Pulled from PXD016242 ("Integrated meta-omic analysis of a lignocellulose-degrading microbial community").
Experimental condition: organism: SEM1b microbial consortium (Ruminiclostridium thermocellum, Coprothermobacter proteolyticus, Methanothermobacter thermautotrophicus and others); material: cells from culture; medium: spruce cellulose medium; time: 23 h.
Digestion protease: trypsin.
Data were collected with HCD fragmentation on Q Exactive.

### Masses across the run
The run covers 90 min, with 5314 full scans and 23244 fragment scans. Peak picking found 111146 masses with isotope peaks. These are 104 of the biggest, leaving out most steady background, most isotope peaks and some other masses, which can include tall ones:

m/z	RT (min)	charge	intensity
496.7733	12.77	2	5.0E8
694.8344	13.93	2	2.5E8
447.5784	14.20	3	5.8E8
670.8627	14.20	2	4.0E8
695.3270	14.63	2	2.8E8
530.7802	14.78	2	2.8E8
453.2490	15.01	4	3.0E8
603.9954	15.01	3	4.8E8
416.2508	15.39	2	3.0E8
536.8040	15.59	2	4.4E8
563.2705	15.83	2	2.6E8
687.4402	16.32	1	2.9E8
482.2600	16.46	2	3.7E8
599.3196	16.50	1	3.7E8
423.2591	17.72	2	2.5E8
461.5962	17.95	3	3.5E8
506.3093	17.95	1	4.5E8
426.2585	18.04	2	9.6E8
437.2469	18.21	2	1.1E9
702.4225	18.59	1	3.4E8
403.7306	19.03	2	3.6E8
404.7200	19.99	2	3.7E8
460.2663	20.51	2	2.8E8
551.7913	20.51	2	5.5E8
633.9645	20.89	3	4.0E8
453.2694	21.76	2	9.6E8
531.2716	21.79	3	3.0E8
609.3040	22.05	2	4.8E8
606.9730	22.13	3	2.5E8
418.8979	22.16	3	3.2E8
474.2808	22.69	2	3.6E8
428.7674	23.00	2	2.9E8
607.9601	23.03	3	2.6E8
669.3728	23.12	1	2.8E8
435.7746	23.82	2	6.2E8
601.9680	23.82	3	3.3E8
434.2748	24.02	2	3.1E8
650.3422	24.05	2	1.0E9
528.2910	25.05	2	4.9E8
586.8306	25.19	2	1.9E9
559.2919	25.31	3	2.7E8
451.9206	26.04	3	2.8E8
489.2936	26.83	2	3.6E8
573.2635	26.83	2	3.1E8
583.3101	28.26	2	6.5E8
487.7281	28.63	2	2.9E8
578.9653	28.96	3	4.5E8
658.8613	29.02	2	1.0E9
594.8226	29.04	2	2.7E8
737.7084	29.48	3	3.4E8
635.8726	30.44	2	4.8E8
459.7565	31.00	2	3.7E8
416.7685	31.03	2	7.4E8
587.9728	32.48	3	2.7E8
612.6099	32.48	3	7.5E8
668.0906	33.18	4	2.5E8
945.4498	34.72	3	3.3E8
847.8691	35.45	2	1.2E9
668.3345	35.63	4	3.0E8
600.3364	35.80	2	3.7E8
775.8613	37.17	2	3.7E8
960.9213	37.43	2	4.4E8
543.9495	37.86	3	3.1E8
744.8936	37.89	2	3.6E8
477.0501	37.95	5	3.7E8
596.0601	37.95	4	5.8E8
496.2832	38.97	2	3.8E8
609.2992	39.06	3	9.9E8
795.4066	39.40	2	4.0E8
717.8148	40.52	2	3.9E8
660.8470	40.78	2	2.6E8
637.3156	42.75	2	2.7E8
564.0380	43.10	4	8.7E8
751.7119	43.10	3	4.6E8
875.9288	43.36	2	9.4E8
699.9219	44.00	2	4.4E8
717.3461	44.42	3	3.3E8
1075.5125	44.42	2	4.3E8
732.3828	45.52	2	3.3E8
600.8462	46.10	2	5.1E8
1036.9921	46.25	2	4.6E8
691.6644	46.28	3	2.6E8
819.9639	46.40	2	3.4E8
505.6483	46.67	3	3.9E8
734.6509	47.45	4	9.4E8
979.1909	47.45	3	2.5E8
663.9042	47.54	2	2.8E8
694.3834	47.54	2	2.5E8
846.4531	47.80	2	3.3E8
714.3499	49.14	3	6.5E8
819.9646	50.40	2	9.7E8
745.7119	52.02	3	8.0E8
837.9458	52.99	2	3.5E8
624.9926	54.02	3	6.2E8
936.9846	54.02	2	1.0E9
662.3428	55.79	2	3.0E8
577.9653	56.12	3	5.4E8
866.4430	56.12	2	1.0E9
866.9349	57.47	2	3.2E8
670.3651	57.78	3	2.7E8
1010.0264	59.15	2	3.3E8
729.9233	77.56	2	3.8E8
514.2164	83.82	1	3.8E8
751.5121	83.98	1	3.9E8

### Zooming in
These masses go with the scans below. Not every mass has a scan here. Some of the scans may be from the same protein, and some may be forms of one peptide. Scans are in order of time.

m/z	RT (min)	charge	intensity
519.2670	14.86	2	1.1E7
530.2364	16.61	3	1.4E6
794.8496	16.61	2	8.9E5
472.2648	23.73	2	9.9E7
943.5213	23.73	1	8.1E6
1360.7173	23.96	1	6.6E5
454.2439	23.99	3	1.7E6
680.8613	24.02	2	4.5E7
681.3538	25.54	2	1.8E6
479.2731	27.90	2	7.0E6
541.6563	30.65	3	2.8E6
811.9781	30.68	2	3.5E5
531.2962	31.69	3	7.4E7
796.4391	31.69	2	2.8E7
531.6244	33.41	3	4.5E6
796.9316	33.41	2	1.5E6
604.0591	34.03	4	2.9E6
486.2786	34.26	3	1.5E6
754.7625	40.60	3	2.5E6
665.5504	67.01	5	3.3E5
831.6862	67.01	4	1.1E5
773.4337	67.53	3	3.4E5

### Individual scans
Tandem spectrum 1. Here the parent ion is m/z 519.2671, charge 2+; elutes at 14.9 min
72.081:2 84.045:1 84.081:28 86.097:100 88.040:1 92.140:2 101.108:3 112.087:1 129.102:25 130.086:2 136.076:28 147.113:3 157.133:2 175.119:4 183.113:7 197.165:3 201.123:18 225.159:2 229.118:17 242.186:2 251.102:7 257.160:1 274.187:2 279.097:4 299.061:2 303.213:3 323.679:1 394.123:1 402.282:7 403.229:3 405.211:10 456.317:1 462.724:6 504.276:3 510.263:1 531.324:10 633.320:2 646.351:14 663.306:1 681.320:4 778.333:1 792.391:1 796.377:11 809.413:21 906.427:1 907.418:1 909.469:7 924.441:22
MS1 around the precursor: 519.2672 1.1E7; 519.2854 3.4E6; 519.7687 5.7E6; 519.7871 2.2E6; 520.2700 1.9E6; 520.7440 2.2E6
Marked peaks: 147.113 = y(1), 303.213 = y(2), 402.282 = y(3), 531.324 = y(4), 646.351 = y(5), 323.679 = y(5) 2+, 809.413 = y(6), 405.211 = y(6) 2+, 924.441 = y(7), 462.724 = y(7) 2+, 229.118 = b(2), 129.102 = y(1)-H2O, 130.086 = y(1)-NH3, 257.160 = y(4)-H2O 2+, 792.391 = y(6)-NH3, 906.427 = y(7)-H2O, 907.418 = y(7)-NH3, 201.123 = a(2), 510.263 = precursor-H2O 2+, 251.102 = int DY-CO, 279.097 = int DY, 394.123 = int DYD, 72.081 = immonium V, 84.045 = immonium E-H2O, 84.081 = immonium K-NH3, 86.097 = immonium L/I, 88.040 = immonium D, 101.108 = immonium K, 112.087 = immonium R-NH3, 136.076 = immonium Y
Candidate sequences:
#1 IDYDEVRK (very strong, 99%)
From: Serine hydroxymethyltransferase (glyA, A3DEB1, Acetivibrio thermocellus)

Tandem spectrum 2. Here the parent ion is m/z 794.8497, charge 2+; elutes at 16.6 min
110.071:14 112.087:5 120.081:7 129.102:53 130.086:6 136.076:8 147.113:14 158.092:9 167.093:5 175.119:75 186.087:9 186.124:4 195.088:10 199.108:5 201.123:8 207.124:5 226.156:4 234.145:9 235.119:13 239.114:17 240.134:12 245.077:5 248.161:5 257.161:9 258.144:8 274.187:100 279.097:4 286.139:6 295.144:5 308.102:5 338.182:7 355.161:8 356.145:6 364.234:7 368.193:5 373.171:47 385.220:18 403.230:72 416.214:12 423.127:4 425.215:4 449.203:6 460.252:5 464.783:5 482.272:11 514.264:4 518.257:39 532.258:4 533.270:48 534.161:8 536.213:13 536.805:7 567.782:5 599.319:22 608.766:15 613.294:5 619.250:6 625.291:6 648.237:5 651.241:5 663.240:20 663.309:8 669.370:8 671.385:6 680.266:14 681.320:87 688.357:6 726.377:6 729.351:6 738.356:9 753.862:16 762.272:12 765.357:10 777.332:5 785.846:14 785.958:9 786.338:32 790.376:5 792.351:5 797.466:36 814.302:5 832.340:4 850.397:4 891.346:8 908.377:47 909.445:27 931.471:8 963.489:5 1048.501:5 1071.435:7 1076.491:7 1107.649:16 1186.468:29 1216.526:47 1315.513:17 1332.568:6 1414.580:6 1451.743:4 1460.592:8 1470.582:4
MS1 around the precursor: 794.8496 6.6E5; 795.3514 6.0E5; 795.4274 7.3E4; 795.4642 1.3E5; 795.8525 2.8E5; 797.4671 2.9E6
Marked peaks: 175.119 = y(1), 274.187 = y(2), 403.230 = y(3), 518.257 = y(4), 681.320 = y(5), 533.270 = y(8) 2+, 1216.526 = y(9), 608.766 = y(9) 2+, 1460.592 = y(11), 258.144 = b(2), 373.171 = b(3), 680.266 = b(5), 908.377 = b(7), 1071.435 = b(8), 1186.468 = b(9), 1315.513 = b(10), 1414.580 = b(11), 158.092 = y(1)-NH3, 257.161 = y(2)-NH3, 385.220 = y(3)-H2O, 663.309 = y(5)-H2O, 1048.501 = y(8)-NH3, 240.134 = b(2)-H2O, 355.161 = b(3)-H2O, 356.145 = b(3)-NH3, 663.240 = b(5)-NH3, 891.346 = b(7)-NH3, 785.846 = precursor-H2O 2+, 786.338 = precursor-NH3 2+, 245.077 = int ED, 279.097 = int DY, 308.102 = int C(triox)R, 423.127 = int DC(triox)R, 536.213 = int DC(triox)RI, 112.087 = immonium R-NH3, 136.076 = immonium Y
Candidate sequences:
#1 KEDC(triox)RIDYDEVR (strong, 90%)
From: Serine hydroxymethyltransferase (glyA, A3DEB1, Acetivibrio thermocellus)

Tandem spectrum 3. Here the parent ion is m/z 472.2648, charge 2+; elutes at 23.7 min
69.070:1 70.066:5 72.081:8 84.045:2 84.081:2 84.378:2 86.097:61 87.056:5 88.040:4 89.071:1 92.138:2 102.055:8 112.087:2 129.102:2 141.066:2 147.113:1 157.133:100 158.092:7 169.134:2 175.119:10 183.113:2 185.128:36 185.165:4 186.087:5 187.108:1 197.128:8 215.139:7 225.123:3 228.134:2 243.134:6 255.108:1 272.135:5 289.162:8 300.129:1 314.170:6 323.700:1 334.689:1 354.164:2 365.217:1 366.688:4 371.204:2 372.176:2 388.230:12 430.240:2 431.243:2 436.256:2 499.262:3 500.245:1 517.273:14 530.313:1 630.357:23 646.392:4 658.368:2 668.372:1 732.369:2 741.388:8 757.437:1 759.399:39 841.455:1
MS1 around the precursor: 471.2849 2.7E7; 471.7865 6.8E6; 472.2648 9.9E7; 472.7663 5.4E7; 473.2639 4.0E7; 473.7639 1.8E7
Marked peaks: 175.119 = y(1), 289.162 = y(2), 388.230 = y(3), 517.273 = y(4), 630.357 = y(5), 759.399 = y(6), 185.128 = b(2), 314.170 = b(3), 158.092 = y(1)-NH3, 272.135 = y(2)-NH3, 371.204 = y(3)-NH3, 499.262 = y(4)-H2O, 500.245 = y(4)-NH3, 741.388 = y(6)-H2O, 157.133 = a(2), 215.139 = int IE-CO, 225.123 = int IE-H2O, 243.134 = int IE, 354.164 = int ELE-H2O, 372.176 = int ELE, 72.081 = immonium V, 84.045 = immonium E-H2O, 86.097 = immonium L/I, 87.056 = immonium N, 102.055 = immonium E, 112.087 = immonium R-NH3
Candidate sequences:
#1 AIELEVNR (very strong, 99%)
From: Serine hydroxymethyltransferase (glyA, A3DEB1, Acetivibrio thermocellus)

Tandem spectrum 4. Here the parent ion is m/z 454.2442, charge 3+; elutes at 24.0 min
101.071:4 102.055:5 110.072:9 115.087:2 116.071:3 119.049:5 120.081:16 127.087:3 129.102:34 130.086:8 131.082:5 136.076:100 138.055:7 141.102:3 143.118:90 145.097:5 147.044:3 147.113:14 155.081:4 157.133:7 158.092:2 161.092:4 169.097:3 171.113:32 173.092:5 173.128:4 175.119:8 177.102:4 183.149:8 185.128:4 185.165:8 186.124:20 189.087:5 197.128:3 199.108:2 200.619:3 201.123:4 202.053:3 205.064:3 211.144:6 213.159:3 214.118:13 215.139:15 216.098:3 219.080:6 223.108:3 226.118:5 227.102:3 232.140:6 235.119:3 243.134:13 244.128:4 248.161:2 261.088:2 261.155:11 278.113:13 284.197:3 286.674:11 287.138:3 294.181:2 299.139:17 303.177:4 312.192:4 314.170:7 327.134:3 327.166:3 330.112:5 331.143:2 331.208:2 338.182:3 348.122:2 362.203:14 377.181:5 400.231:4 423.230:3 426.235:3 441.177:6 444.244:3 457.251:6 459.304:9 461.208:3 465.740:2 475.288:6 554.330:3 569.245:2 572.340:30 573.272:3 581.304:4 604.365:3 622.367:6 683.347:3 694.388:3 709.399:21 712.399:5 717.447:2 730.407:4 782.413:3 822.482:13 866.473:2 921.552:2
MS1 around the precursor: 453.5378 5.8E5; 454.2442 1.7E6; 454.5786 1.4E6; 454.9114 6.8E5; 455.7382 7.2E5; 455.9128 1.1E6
Marked peaks: 147.113 = y(1), 261.155 = y(2), 131.082 = y(2) 2+, 362.203 = y(3), 475.288 = y(4), 572.340 = y(5), 286.674 = y(5) 2+, 730.407 = y(7), 171.113 = b(2), 284.197 = b(3), 129.102 = y(1)-H2O, 130.086 = y(1)-NH3, 244.128 = y(2)-NH3, 173.092 = y(3)-NH3 2+, 554.330 = y(5)-H2O, 712.399 = y(7)-H2O, 465.740 = y(9)-H2O 2+, 143.118 = a(2), 294.181 = int TPL-H2O, 312.192 = int TPL, 314.170 = int IEA, 330.112 = int EAM(ox)-H2O, 348.122 = int EAM(ox), 426.235 = int PLTN, 461.208 = int IEAM(ox), 102.055 = immonium E
Candidate sequences:
#1 AVIEAM(ox)GTPLTNK (very strong, 99%)
From: Serine hydroxymethyltransferase (glyA, A3DEB1, Acetivibrio thermocellus)

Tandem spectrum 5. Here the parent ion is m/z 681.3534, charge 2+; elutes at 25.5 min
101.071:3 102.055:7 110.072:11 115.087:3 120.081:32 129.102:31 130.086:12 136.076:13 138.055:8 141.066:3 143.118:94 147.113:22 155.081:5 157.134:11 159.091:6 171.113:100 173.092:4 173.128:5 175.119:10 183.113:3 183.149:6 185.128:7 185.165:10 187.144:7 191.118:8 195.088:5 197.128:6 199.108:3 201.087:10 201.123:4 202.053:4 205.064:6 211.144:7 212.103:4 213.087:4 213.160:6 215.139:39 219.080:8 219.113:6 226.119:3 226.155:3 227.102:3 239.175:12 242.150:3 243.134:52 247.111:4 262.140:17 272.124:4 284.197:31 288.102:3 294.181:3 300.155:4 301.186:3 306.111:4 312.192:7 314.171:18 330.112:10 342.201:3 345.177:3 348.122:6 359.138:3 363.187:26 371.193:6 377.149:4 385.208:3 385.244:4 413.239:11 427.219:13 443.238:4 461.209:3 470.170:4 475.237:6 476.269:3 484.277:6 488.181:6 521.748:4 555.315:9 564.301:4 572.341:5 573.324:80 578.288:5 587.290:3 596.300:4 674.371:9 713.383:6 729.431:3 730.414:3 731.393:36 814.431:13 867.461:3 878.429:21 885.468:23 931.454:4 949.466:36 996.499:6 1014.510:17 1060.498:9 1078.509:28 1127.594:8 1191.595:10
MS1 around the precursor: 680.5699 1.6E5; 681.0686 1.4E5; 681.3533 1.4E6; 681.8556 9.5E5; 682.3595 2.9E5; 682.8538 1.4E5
Against scan 4, this peptide measures about 0.98 Da heavier. Recurring here: that scan's b(2), b(3) and y(1). Shifted by that mass: scan 4's y(2) to 262.140, y(3) to 363.187, y(4) to 476.269, y(5) to 573.324, y(7) to 731.393.
Marked peaks: 147.113 = y(1), 262.140 = y(2), 363.187 = y(3), 476.269 = y(4), 573.324 = y(5), 674.371 = y(6), 731.393 = y(7), 878.429 = y(8), 949.466 = y(9), 475.237 = y(9) 2+, 1078.509 = y(10), 1191.595 = y(11), 596.300 = y(11) 2+, 171.113 = b(2), 284.197 = b(3), 413.239 = b(4), 484.277 = b(5), 129.102 = y(1)-H2O, 130.086 = y(1)-NH3, 345.177 = y(3)-H2O, 555.315 = y(5)-H2O, 713.383 = y(7)-H2O, 814.431 = y(8)-CH4SO, 885.468 = y(9)-CH4SO, 931.454 = y(9)-H2O, 443.238 = y(9)-CH4SO 2+, 1014.510 = y(10)-CH4SO, 1060.498 = y(10)-H2O, 1127.594 = y(11)-CH4SO, 564.301 = y(11)-CH4SO 2+, 587.290 = y(11)-H2O 2+, 143.118 = a(2), 385.244 = a(4), 173.092 = int EA-CO, 183.149 = int PL-CO, 185.165 = int VI-CO, 187.144 = int LT-CO, 197.128 = int LT-H2O, 199.108 = int TP, 201.087 = int EA, 205.064 = int M(ox)G, 211.144 = int PL, 213.160 = int VI, 215.139 = int LT, 219.080 = int AM(ox), 243.134 = int IE, 288.102 = int M(ox)GT-H2O, 294.181 = int TPL-H2O, 306.111 = int M(ox)GT, 312.192 = int TPL, 314.171 = int IEA, 330.112 = int EAM(ox)-H2O, 342.201 = int VIE, 348.122 = int EAM(ox), 377.149 = int AM(ox)GT, 427.219 = int PLTN(deam), 461.209 = int IEAM(ox), 102.055 = immonium E
Candidate sequences:
#1 AVIEAM(ox)GTPLTN(deam)K (very strong, 99%)
From: Serine hydroxymethyltransferase (glyA, A3DEB1, Acetivibrio thermocellus)

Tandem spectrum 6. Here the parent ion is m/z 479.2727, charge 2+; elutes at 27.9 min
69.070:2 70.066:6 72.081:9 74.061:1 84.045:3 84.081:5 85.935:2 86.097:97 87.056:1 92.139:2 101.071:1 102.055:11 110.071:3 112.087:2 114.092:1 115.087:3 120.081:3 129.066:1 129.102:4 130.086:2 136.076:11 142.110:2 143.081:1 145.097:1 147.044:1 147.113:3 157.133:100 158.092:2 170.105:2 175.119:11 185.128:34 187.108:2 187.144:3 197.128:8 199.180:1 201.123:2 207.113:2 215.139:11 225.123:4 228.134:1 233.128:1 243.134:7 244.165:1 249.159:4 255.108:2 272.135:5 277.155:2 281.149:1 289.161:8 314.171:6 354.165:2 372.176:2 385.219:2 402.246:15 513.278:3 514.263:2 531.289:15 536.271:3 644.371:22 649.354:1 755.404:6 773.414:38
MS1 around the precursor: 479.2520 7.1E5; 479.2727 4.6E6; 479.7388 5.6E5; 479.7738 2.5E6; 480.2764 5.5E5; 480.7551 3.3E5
Marked peaks: none
Candidate sequences: unknown

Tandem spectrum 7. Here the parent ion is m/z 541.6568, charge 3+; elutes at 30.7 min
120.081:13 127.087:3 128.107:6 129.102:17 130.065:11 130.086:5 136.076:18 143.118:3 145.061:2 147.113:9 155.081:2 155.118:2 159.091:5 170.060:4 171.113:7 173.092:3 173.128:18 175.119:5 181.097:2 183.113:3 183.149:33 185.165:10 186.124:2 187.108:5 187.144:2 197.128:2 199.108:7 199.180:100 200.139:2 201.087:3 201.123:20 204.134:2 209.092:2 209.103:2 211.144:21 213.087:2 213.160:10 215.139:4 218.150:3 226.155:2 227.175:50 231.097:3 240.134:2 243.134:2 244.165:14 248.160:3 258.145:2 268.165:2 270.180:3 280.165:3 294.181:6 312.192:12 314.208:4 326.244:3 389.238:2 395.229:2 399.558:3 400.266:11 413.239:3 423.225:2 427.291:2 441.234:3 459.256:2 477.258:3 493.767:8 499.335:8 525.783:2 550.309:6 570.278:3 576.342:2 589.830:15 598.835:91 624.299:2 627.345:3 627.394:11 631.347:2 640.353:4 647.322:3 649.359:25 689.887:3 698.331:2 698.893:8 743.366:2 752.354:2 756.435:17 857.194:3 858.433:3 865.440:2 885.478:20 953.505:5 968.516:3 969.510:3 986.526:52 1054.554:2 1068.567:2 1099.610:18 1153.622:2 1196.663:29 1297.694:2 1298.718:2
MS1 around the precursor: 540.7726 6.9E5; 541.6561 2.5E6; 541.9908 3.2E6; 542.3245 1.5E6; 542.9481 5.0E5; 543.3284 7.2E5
Marked peaks: 147.113 = y(1), 244.165 = y(2), 400.266 = y(3), 499.335 = y(4), 627.394 = y(5), 756.435 = y(6), 885.478 = y(7), 986.526 = y(8), 493.767 = y(8) 2+, 1099.610 = y(9), 550.309 = y(9) 2+, 1196.663 = y(10), 598.835 = y(10) 2+, 649.359 = y(11) 2+, 698.893 = y(12) 2+, 227.175 = b(2), 326.244 = b(3), 427.291 = b(4), 129.102 = y(1)-H2O, 130.086 = y(1)-NH3, 226.155 = y(2)-H2O, 968.516 = y(8)-H2O, 589.830 = y(10)-H2O 2+, 640.353 = y(11)-H2O 2+, 689.887 = y(12)-H2O 2+, 199.180 = a(2), 171.113 = int TP-CO, 173.128 = int VT-CO, 181.097 = int TP-H2O, 183.113 = int VT-H2O, 183.149 = int PL-CO, 185.165 = int LV-CO, 187.144 = int LT-CO, 197.128 = int LT-H2O, 199.108 = int TP, 201.123 = int VT, 211.144 = int PL, 213.087 = int TE-H2O, 213.160 = int LV, 215.139 = int LT, 231.097 = int TE, 294.181 = int TPL-H2O, 312.192 = int TPL, 314.208 = int LVT, 413.239 = int TPLT, 441.234 = int PLTE, 570.278 = int PLTEE, 698.331 = int PLTEEQ
Candidate sequences:
#1 LLVTPLTEEQVRPK (very strong, 99%)
From: tRNA-splicing ligase RtcB (rtcB, B5Y888, Coprothermobacter proteolyticus)

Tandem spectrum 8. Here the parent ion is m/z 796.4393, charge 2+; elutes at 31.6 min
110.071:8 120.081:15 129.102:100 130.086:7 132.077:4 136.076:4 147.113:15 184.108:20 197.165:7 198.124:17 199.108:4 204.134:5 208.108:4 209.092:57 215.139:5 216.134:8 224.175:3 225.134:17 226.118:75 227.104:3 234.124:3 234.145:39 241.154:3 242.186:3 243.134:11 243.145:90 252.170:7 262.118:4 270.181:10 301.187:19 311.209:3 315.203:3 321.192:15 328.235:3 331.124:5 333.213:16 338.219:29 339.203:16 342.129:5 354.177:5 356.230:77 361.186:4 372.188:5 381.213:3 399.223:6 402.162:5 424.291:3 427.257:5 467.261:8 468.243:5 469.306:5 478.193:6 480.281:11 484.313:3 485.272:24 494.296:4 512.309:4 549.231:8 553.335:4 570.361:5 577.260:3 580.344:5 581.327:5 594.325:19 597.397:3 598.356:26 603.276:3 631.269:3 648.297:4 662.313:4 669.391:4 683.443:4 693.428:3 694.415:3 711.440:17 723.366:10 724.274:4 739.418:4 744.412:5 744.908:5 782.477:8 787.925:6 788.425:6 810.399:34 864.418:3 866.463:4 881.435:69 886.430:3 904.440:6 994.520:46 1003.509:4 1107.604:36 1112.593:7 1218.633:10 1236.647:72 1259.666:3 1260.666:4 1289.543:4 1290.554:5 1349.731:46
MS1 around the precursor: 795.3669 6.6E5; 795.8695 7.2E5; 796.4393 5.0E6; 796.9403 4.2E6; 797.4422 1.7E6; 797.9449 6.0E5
Marked peaks: 147.113 = y(1), 234.145 = y(2), 333.213 = y(3), 480.281 = y(4), 594.325 = y(5), 723.366 = y(6), 810.399 = y(7), 881.435 = y(8), 994.520 = y(9), 1107.604 = y(10), 1236.647 = y(11), 1349.731 = y(12), 739.418 = y(13) 2+, 243.145 = b(2), 356.230 = b(3), 485.272 = b(4), 598.356 = b(5), 711.440 = b(6), 782.477 = b(7), 1112.593 = b(10), 1259.666 = b(11), 129.102 = y(1)-H2O, 130.086 = y(1)-NH3, 216.134 = y(2)-H2O, 315.203 = y(3)-H2O, 1218.633 = y(11)-H2O, 225.134 = b(2)-H2O, 226.118 = b(2)-NH3, 338.219 = b(3)-H2O, 339.203 = b(3)-NH3, 467.261 = b(4)-H2O, 468.243 = b(4)-NH3, 580.344 = b(5)-H2O, 581.327 = b(5)-NH3, 693.428 = b(6)-H2O, 694.415 = b(6)-NH3, 328.235 = a(3), 570.361 = a(5), 683.443 = a(6), 787.925 = precursor-NH3 2+, 215.139 = int IE-CO, 234.124 = int NF-CO, 242.186 = int KI, 243.134 = int IE, 262.118 = int NF, 331.124 = int SEN, 361.186 = int NFV, 402.162 = int ASEN, 427.257 = int ELIA, 478.193 = int SENF, 484.313 = int KIEL, 120.081 = immonium F, 788.425 = precursor-NH3 2+ isotope, 1260.666 = b(11) isotope
Candidate sequences:
#1 NKIELIASENFVSK (very strong, 99%)
From: Serine hydroxymethyltransferase (glyA, A3DEB1, Acetivibrio thermocellus)

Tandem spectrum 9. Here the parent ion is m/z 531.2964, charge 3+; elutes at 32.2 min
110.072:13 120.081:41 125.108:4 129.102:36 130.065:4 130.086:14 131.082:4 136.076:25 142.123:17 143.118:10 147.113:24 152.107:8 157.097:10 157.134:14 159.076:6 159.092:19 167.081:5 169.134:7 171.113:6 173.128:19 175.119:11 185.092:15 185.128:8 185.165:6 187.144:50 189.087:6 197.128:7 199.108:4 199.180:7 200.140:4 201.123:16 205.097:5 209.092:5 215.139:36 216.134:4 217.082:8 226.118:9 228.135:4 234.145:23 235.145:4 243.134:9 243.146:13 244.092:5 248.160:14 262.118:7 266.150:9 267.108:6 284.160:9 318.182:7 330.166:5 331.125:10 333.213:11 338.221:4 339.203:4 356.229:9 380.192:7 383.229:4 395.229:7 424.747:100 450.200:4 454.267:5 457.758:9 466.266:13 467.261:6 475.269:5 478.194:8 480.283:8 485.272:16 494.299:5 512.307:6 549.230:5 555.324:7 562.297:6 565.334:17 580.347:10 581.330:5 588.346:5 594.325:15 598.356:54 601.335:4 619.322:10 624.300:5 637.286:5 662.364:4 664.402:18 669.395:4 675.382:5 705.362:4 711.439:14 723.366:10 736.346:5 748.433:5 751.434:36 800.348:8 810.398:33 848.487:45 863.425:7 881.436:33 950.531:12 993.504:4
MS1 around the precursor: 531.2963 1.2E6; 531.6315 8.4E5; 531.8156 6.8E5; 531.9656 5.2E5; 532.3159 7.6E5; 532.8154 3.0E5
The same neutral mass as scan 8, at another charge. Recurring here: scan 8's y(1), y(2), y(3), y(4), y(5), y(6), y(7) and y(8).
Marked peaks: 147.113 = y(1), 234.145 = y(2), 333.213 = y(3), 480.283 = y(4), 594.325 = y(5), 723.366 = y(6), 810.398 = y(7), 881.436 = y(8), 243.146 = b(2), 356.229 = b(3), 485.272 = b(4), 598.356 = b(5), 711.439 = b(6), 129.102 = y(1)-H2O, 130.086 = y(1)-NH3, 216.134 = y(2)-H2O, 705.362 = y(6)-H2O, 863.425 = y(8)-H2O, 226.118 = b(2)-NH3, 338.221 = b(3)-H2O, 339.203 = b(3)-NH3, 467.261 = b(4)-H2O, 580.347 = b(5)-H2O, 581.330 = b(5)-NH3, 383.229 = b(7)-NH3 2+, 331.125 = int SEN, 478.194 = int SENF, 120.081 = immonium F
Candidate sequences:
#1 NKIELIASENFVSK (very strong, 99%)
From: Serine hydroxymethyltransferase (glyA, A3DEB1, Acetivibrio thermocellus)

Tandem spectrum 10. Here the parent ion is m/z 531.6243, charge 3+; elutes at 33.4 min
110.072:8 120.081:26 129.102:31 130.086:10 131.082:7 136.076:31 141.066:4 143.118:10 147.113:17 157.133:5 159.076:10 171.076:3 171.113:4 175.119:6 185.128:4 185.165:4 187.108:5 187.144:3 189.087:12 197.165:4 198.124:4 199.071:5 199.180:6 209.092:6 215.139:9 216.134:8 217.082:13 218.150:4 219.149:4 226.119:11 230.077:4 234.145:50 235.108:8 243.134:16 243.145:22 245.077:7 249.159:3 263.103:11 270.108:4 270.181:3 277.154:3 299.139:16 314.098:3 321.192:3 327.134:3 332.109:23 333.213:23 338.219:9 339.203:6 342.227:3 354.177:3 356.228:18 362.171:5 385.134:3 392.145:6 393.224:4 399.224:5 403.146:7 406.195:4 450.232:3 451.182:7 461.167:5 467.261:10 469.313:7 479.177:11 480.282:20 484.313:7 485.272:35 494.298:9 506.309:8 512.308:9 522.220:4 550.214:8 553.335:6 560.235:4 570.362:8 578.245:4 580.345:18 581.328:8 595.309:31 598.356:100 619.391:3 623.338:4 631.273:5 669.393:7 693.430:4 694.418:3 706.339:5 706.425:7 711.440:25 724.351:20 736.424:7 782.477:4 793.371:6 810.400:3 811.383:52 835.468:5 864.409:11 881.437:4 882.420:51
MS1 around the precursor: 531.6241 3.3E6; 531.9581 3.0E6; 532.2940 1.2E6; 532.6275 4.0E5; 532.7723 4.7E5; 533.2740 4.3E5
Against scan 9, this peptide measures about 0.98 Da heavier. Recurring here: scan 9's b(3), b(4), b(5), b(6), y(1), y(2), y(3) and y(4). Shifted by that mass: scan 9's y(5) to 595.309, y(6) to 724.351, y(7) to 811.383, y(8) to 882.420.
Marked peaks: 147.113 = y(1), 234.145 = y(2), 333.213 = y(3), 480.282 = y(4), 595.309 = y(5), 724.351 = y(6), 811.383 = y(7), 406.195 = y(7) 2+, 882.420 = y(8), 243.145 = b(2), 356.228 = b(3), 485.272 = b(4), 598.356 = b(5), 711.440 = b(6), 782.477 = b(7), 129.102 = y(1)-H2O, 130.086 = y(1)-NH3, 216.134 = y(2)-H2O, 706.339 = y(6)-H2O, 793.371 = y(7)-H2O, 864.409 = y(8)-H2O, 226.119 = b(2)-NH3, 338.219 = b(3)-H2O, 339.203 = b(3)-NH3, 467.261 = b(4)-H2O, 580.345 = b(5)-H2O, 581.328 = b(5)-NH3, 693.430 = b(6)-H2O, 694.418 = b(6)-NH3, 570.362 = a(5), 131.082 = int AS-CO, 141.066 = int AS-H2O, 157.133 = int IA-CO, 159.076 = int AS, 185.128 = int IA, 187.108 = int VS, 189.087 = int SE-CO, 199.071 = int SE-H2O, 215.139 = int IE-CO, 217.082 = int SE, 235.108 = int N(deam)F-CO, 243.134 = int IE, 245.077 = int EN(deam), 263.103 = int N(deam)F, 314.098 = int SEN(deam)-H2O, 332.109 = int SEN(deam), 362.171 = int N(deam)FV, 392.145 = int EN(deam)F, 403.146 = int ASEN(deam), 479.177 = int SEN(deam)F, 484.313 = int KIEL, 120.081 = immonium F
Candidate sequences:
#1 NKIELIASEN(deam)FVSK (very strong, 99%)
From: Serine hydroxymethyltransferase (glyA, A3DEB1, Acetivibrio thermocellus)

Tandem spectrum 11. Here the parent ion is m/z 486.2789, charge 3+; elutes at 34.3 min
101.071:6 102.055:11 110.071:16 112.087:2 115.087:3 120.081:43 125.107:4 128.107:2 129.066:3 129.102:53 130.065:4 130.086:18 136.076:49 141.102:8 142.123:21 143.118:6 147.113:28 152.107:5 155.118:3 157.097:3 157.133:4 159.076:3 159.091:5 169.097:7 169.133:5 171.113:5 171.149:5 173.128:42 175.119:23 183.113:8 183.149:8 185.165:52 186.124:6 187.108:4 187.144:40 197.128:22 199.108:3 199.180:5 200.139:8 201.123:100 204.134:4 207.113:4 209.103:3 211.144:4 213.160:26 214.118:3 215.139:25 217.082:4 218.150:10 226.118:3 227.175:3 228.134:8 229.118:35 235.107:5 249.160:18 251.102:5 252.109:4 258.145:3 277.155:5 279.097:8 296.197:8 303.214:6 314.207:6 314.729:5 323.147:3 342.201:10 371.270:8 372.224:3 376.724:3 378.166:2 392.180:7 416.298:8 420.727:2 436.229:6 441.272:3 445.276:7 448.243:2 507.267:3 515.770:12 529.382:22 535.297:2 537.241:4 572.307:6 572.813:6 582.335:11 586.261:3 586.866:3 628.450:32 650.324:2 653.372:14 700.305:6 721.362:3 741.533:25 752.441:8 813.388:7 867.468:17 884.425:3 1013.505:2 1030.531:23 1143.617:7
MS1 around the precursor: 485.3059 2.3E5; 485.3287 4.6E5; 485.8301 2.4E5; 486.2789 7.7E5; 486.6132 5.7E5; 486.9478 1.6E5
Marked peaks: 147.113 = y(1), 218.150 = y(2), 445.276 = y(4), 582.335 = y(5), 653.372 = y(6), 752.441 = y(7), 376.724 = y(7) 2+, 867.468 = y(8), 1030.531 = y(9), 515.770 = y(9) 2+, 1143.617 = y(10), 572.307 = y(10) 2+, 215.139 = b(2), 314.207 = b(3), 129.102 = y(1)-H2O, 130.086 = y(1)-NH3, 200.139 = y(2)-H2O, 201.123 = y(2)-NH3, 1013.505 = y(9)-NH3, 197.128 = b(2)-H2O, 296.197 = b(3)-H2O, 187.144 = a(2), 323.147 = int AHN, 378.166 = int YDV, 392.180 = int IYD, 436.229 = int AHNI, 110.071 = immonium H, 136.076 = immonium Y, 572.813 = y(10) 2+ isotope
Candidate sequences:
#1 ITVIYDVAHNIAK (very strong, 99%)
From: tRNA-splicing ligase RtcB (rtcB, B5Y888, Coprothermobacter proteolyticus)

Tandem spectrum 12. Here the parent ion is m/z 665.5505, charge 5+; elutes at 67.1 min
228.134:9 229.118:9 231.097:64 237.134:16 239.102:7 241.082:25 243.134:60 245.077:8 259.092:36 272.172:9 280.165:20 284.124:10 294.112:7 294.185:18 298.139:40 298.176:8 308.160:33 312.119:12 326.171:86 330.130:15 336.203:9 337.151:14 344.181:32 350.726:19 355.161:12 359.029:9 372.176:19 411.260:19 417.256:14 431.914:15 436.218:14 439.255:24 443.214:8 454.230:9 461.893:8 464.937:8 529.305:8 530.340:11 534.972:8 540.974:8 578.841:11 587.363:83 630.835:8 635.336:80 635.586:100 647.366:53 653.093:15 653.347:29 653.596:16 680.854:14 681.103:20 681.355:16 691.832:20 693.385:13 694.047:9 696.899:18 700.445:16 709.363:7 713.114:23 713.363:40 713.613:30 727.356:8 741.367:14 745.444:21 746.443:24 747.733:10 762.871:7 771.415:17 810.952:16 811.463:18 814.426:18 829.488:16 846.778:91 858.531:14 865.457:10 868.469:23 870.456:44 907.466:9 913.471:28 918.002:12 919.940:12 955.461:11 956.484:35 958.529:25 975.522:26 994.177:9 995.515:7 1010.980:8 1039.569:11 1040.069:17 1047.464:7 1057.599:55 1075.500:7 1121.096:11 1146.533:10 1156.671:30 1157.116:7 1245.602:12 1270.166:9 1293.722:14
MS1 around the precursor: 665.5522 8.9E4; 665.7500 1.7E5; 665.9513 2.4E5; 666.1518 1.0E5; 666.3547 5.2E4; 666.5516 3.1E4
Marked peaks: 417.256 = y(3), 530.340 = y(4), 587.363 = y(5), 294.185 = y(5) 2+, 700.445 = y(6), 350.726 = y(6) 2+, 829.488 = y(7), 958.529 = y(8), 1057.599 = y(9), 529.305 = y(9) 2+, 1156.671 = y(10), 578.841 = y(10) 2+, 1293.722 = y(11), 647.366 = y(11) 2+, 431.914 = y(11) 3+, 696.899 = y(12) 2+, 464.937 = y(12) 3+, 810.952 = y(14) 2+, 540.974 = y(14) 3+, 868.469 = y(15) 2+, 918.002 = y(16) 2+, 975.522 = y(17) 2+, 1039.569 = y(18) 2+, 693.385 = y(18) 3+, 1121.096 = y(19) 2+, 747.733 = y(19) 3+, 771.415 = y(20) 3+, 814.426 = y(21) 3+, 846.778 = y(22) 3+, 870.456 = y(23) 3+, 913.471 = y(24) 3+, 956.484 = y(25) 3+, 994.177 = y(26) 3+, 231.097 = b(2), 344.181 = b(3), 326.171 = b(3)-H2O, 439.255 = b(4)-H2O, 228.134 = int LN, 229.118 = int EV, 237.134 = int VH, 241.082 = int EE-H2O, 243.134 = int LE, 245.077 = int DE, 259.092 = int EE, 298.139 = int EAP, 312.119 = int EEA-H2O, 330.130 = int EEA, 336.203 = int VVH, 372.176 = int LEE, 443.214 = int LEEA, 1040.069 = y(18) 2+ isotope
Candidate sequences:
#1 ETLLEEAPEAYKDVDEVVHVVEELGLNRK (very strong, 99%)
From: tRNA-splicing ligase RtcB (rtcB, B5Y888, Coprothermobacter proteolyticus)

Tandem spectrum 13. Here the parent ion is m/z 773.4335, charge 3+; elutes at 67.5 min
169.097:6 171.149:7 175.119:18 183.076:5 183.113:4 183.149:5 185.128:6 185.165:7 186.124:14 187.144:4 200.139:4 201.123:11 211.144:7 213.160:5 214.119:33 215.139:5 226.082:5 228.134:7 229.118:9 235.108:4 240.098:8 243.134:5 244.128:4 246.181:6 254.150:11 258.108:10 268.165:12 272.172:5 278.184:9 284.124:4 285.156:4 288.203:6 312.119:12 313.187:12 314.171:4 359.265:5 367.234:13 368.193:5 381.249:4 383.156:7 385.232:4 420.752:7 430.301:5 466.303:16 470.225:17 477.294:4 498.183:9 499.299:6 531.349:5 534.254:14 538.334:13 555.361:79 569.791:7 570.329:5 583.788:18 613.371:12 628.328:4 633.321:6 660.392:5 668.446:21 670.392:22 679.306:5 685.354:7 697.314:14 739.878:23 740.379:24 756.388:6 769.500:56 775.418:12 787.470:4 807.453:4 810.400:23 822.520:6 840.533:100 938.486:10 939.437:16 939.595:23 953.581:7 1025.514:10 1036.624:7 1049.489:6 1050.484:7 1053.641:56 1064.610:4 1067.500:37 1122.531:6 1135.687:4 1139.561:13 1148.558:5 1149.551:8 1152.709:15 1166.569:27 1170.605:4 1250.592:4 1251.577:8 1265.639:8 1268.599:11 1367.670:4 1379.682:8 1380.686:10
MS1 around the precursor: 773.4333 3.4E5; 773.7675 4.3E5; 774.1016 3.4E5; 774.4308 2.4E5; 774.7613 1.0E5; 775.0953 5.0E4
Marked peaks: 175.119 = y(1), 288.203 = y(2), 555.361 = y(5), 278.184 = y(5) 2+, 668.446 = y(6), 769.500 = y(7), 840.533 = y(8), 939.595 = y(9), 1053.641 = y(10), 1152.709 = y(11), 183.076 = b(2), 312.119 = b(3), 383.156 = b(4), 498.183 = b(5), 697.314 = b(7), 810.400 = b(8), 939.437 = b(9), 470.225 = b(9) 2+, 1067.500 = b(10), 534.254 = b(10) 2+, 1166.569 = b(11), 583.788 = b(11) 2+, 1265.639 = b(12), 633.321 = b(12) 2+, 1379.682 = b(13), 739.878 = b(14) 2+, 538.334 = y(5)-NH3, 822.520 = y(8)-H2O, 1036.624 = y(10)-NH3, 1135.687 = y(11)-NH3, 679.306 = b(7)-H2O, 1049.489 = b(10)-H2O, 1148.558 = b(11)-H2O, 1149.551 = b(11)-NH3, 284.124 = a(3), 183.149 = int LP-CO, 185.128 = int AL, 186.124 = int VN-CO, 187.144 = int TL-CO, 200.139 = int KA, 211.144 = int LP, 214.119 = int VN, 215.139 = int TL, 228.134 = int QV, 240.098 = int EQ-H2O, 243.134 = int LE, 244.128 = int DK, 258.108 = int EQ, 268.165 = int LPG, 285.156 = int NVA, 313.187 = int VVN, 314.171 = int ALE, 381.249 = int LPGI, 740.379 = b(14) 2+ isotope, 1050.484 = b(10)-H2O isotope, 1380.686 = b(13) isotope
Candidate sequences:
#1 (pyro)-QAEADKALEQVVNVATLPGILR (very strong, 99%)
From: tRNA-splicing ligase RtcB (rtcB, B5Y888, Coprothermobacter proteolyticus)

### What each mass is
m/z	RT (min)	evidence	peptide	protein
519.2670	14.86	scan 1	IDYDEVRK	glyA
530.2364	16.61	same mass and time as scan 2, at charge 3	KEDC(triox)RIDYDEVR	glyA
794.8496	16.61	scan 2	KEDC(triox)RIDYDEVR	glyA
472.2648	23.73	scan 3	AIELEVNR	glyA
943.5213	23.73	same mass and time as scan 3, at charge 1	AIELEVNR	glyA
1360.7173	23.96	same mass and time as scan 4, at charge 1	AVIEAM(ox)GTPLTNK	glyA
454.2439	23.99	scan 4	AVIEAM(ox)GTPLTNK	glyA
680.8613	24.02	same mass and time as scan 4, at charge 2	AVIEAM(ox)GTPLTNK	glyA
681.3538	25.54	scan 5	AVIEAM(ox)GTPLTN(deam)K	glyA
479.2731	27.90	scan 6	unknown	-
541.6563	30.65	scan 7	LLVTPLTEEQVRPK	rtcB
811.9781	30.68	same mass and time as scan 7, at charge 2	LLVTPLTEEQVRPK	rtcB
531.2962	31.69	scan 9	NKIELIASENFVSK	glyA
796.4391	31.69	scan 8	NKIELIASENFVSK	glyA
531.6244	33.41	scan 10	NKIELIASEN(deam)FVSK	glyA
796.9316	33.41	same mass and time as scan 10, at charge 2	NKIELIASEN(deam)FVSK	glyA
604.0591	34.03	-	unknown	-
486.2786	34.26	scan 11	ITVIYDVAHNIAK	rtcB
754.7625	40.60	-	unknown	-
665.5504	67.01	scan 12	ETLLEEAPEAYKDVDEVVHVVEELGLNRK	rtcB
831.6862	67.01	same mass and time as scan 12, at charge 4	ETLLEEAPEAYKDVDEVVHVVEELGLNRK	rtcB
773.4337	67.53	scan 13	(pyro)-QAEADKALEQVVNVATLPGILR	rtcB

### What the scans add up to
- Scans 1, 2, 3, 4, 5, 8, 9 and 10: 5 peptides of Serine hydroxymethyltransferase (glyA, A3DEB1, Acetivibrio thermocellus). These scans cover residues 17-24, 27-53 and 148-160 of its 412 residues.
- Scans 7, 11, 12 and 13: 4 peptides of tRNA-splicing ligase RtcB (rtcB, B5Y888, Coprothermobacter proteolyticus). These scans cover residues 35-56, 100-113, 317-329 and 437-465 of its 477 residues.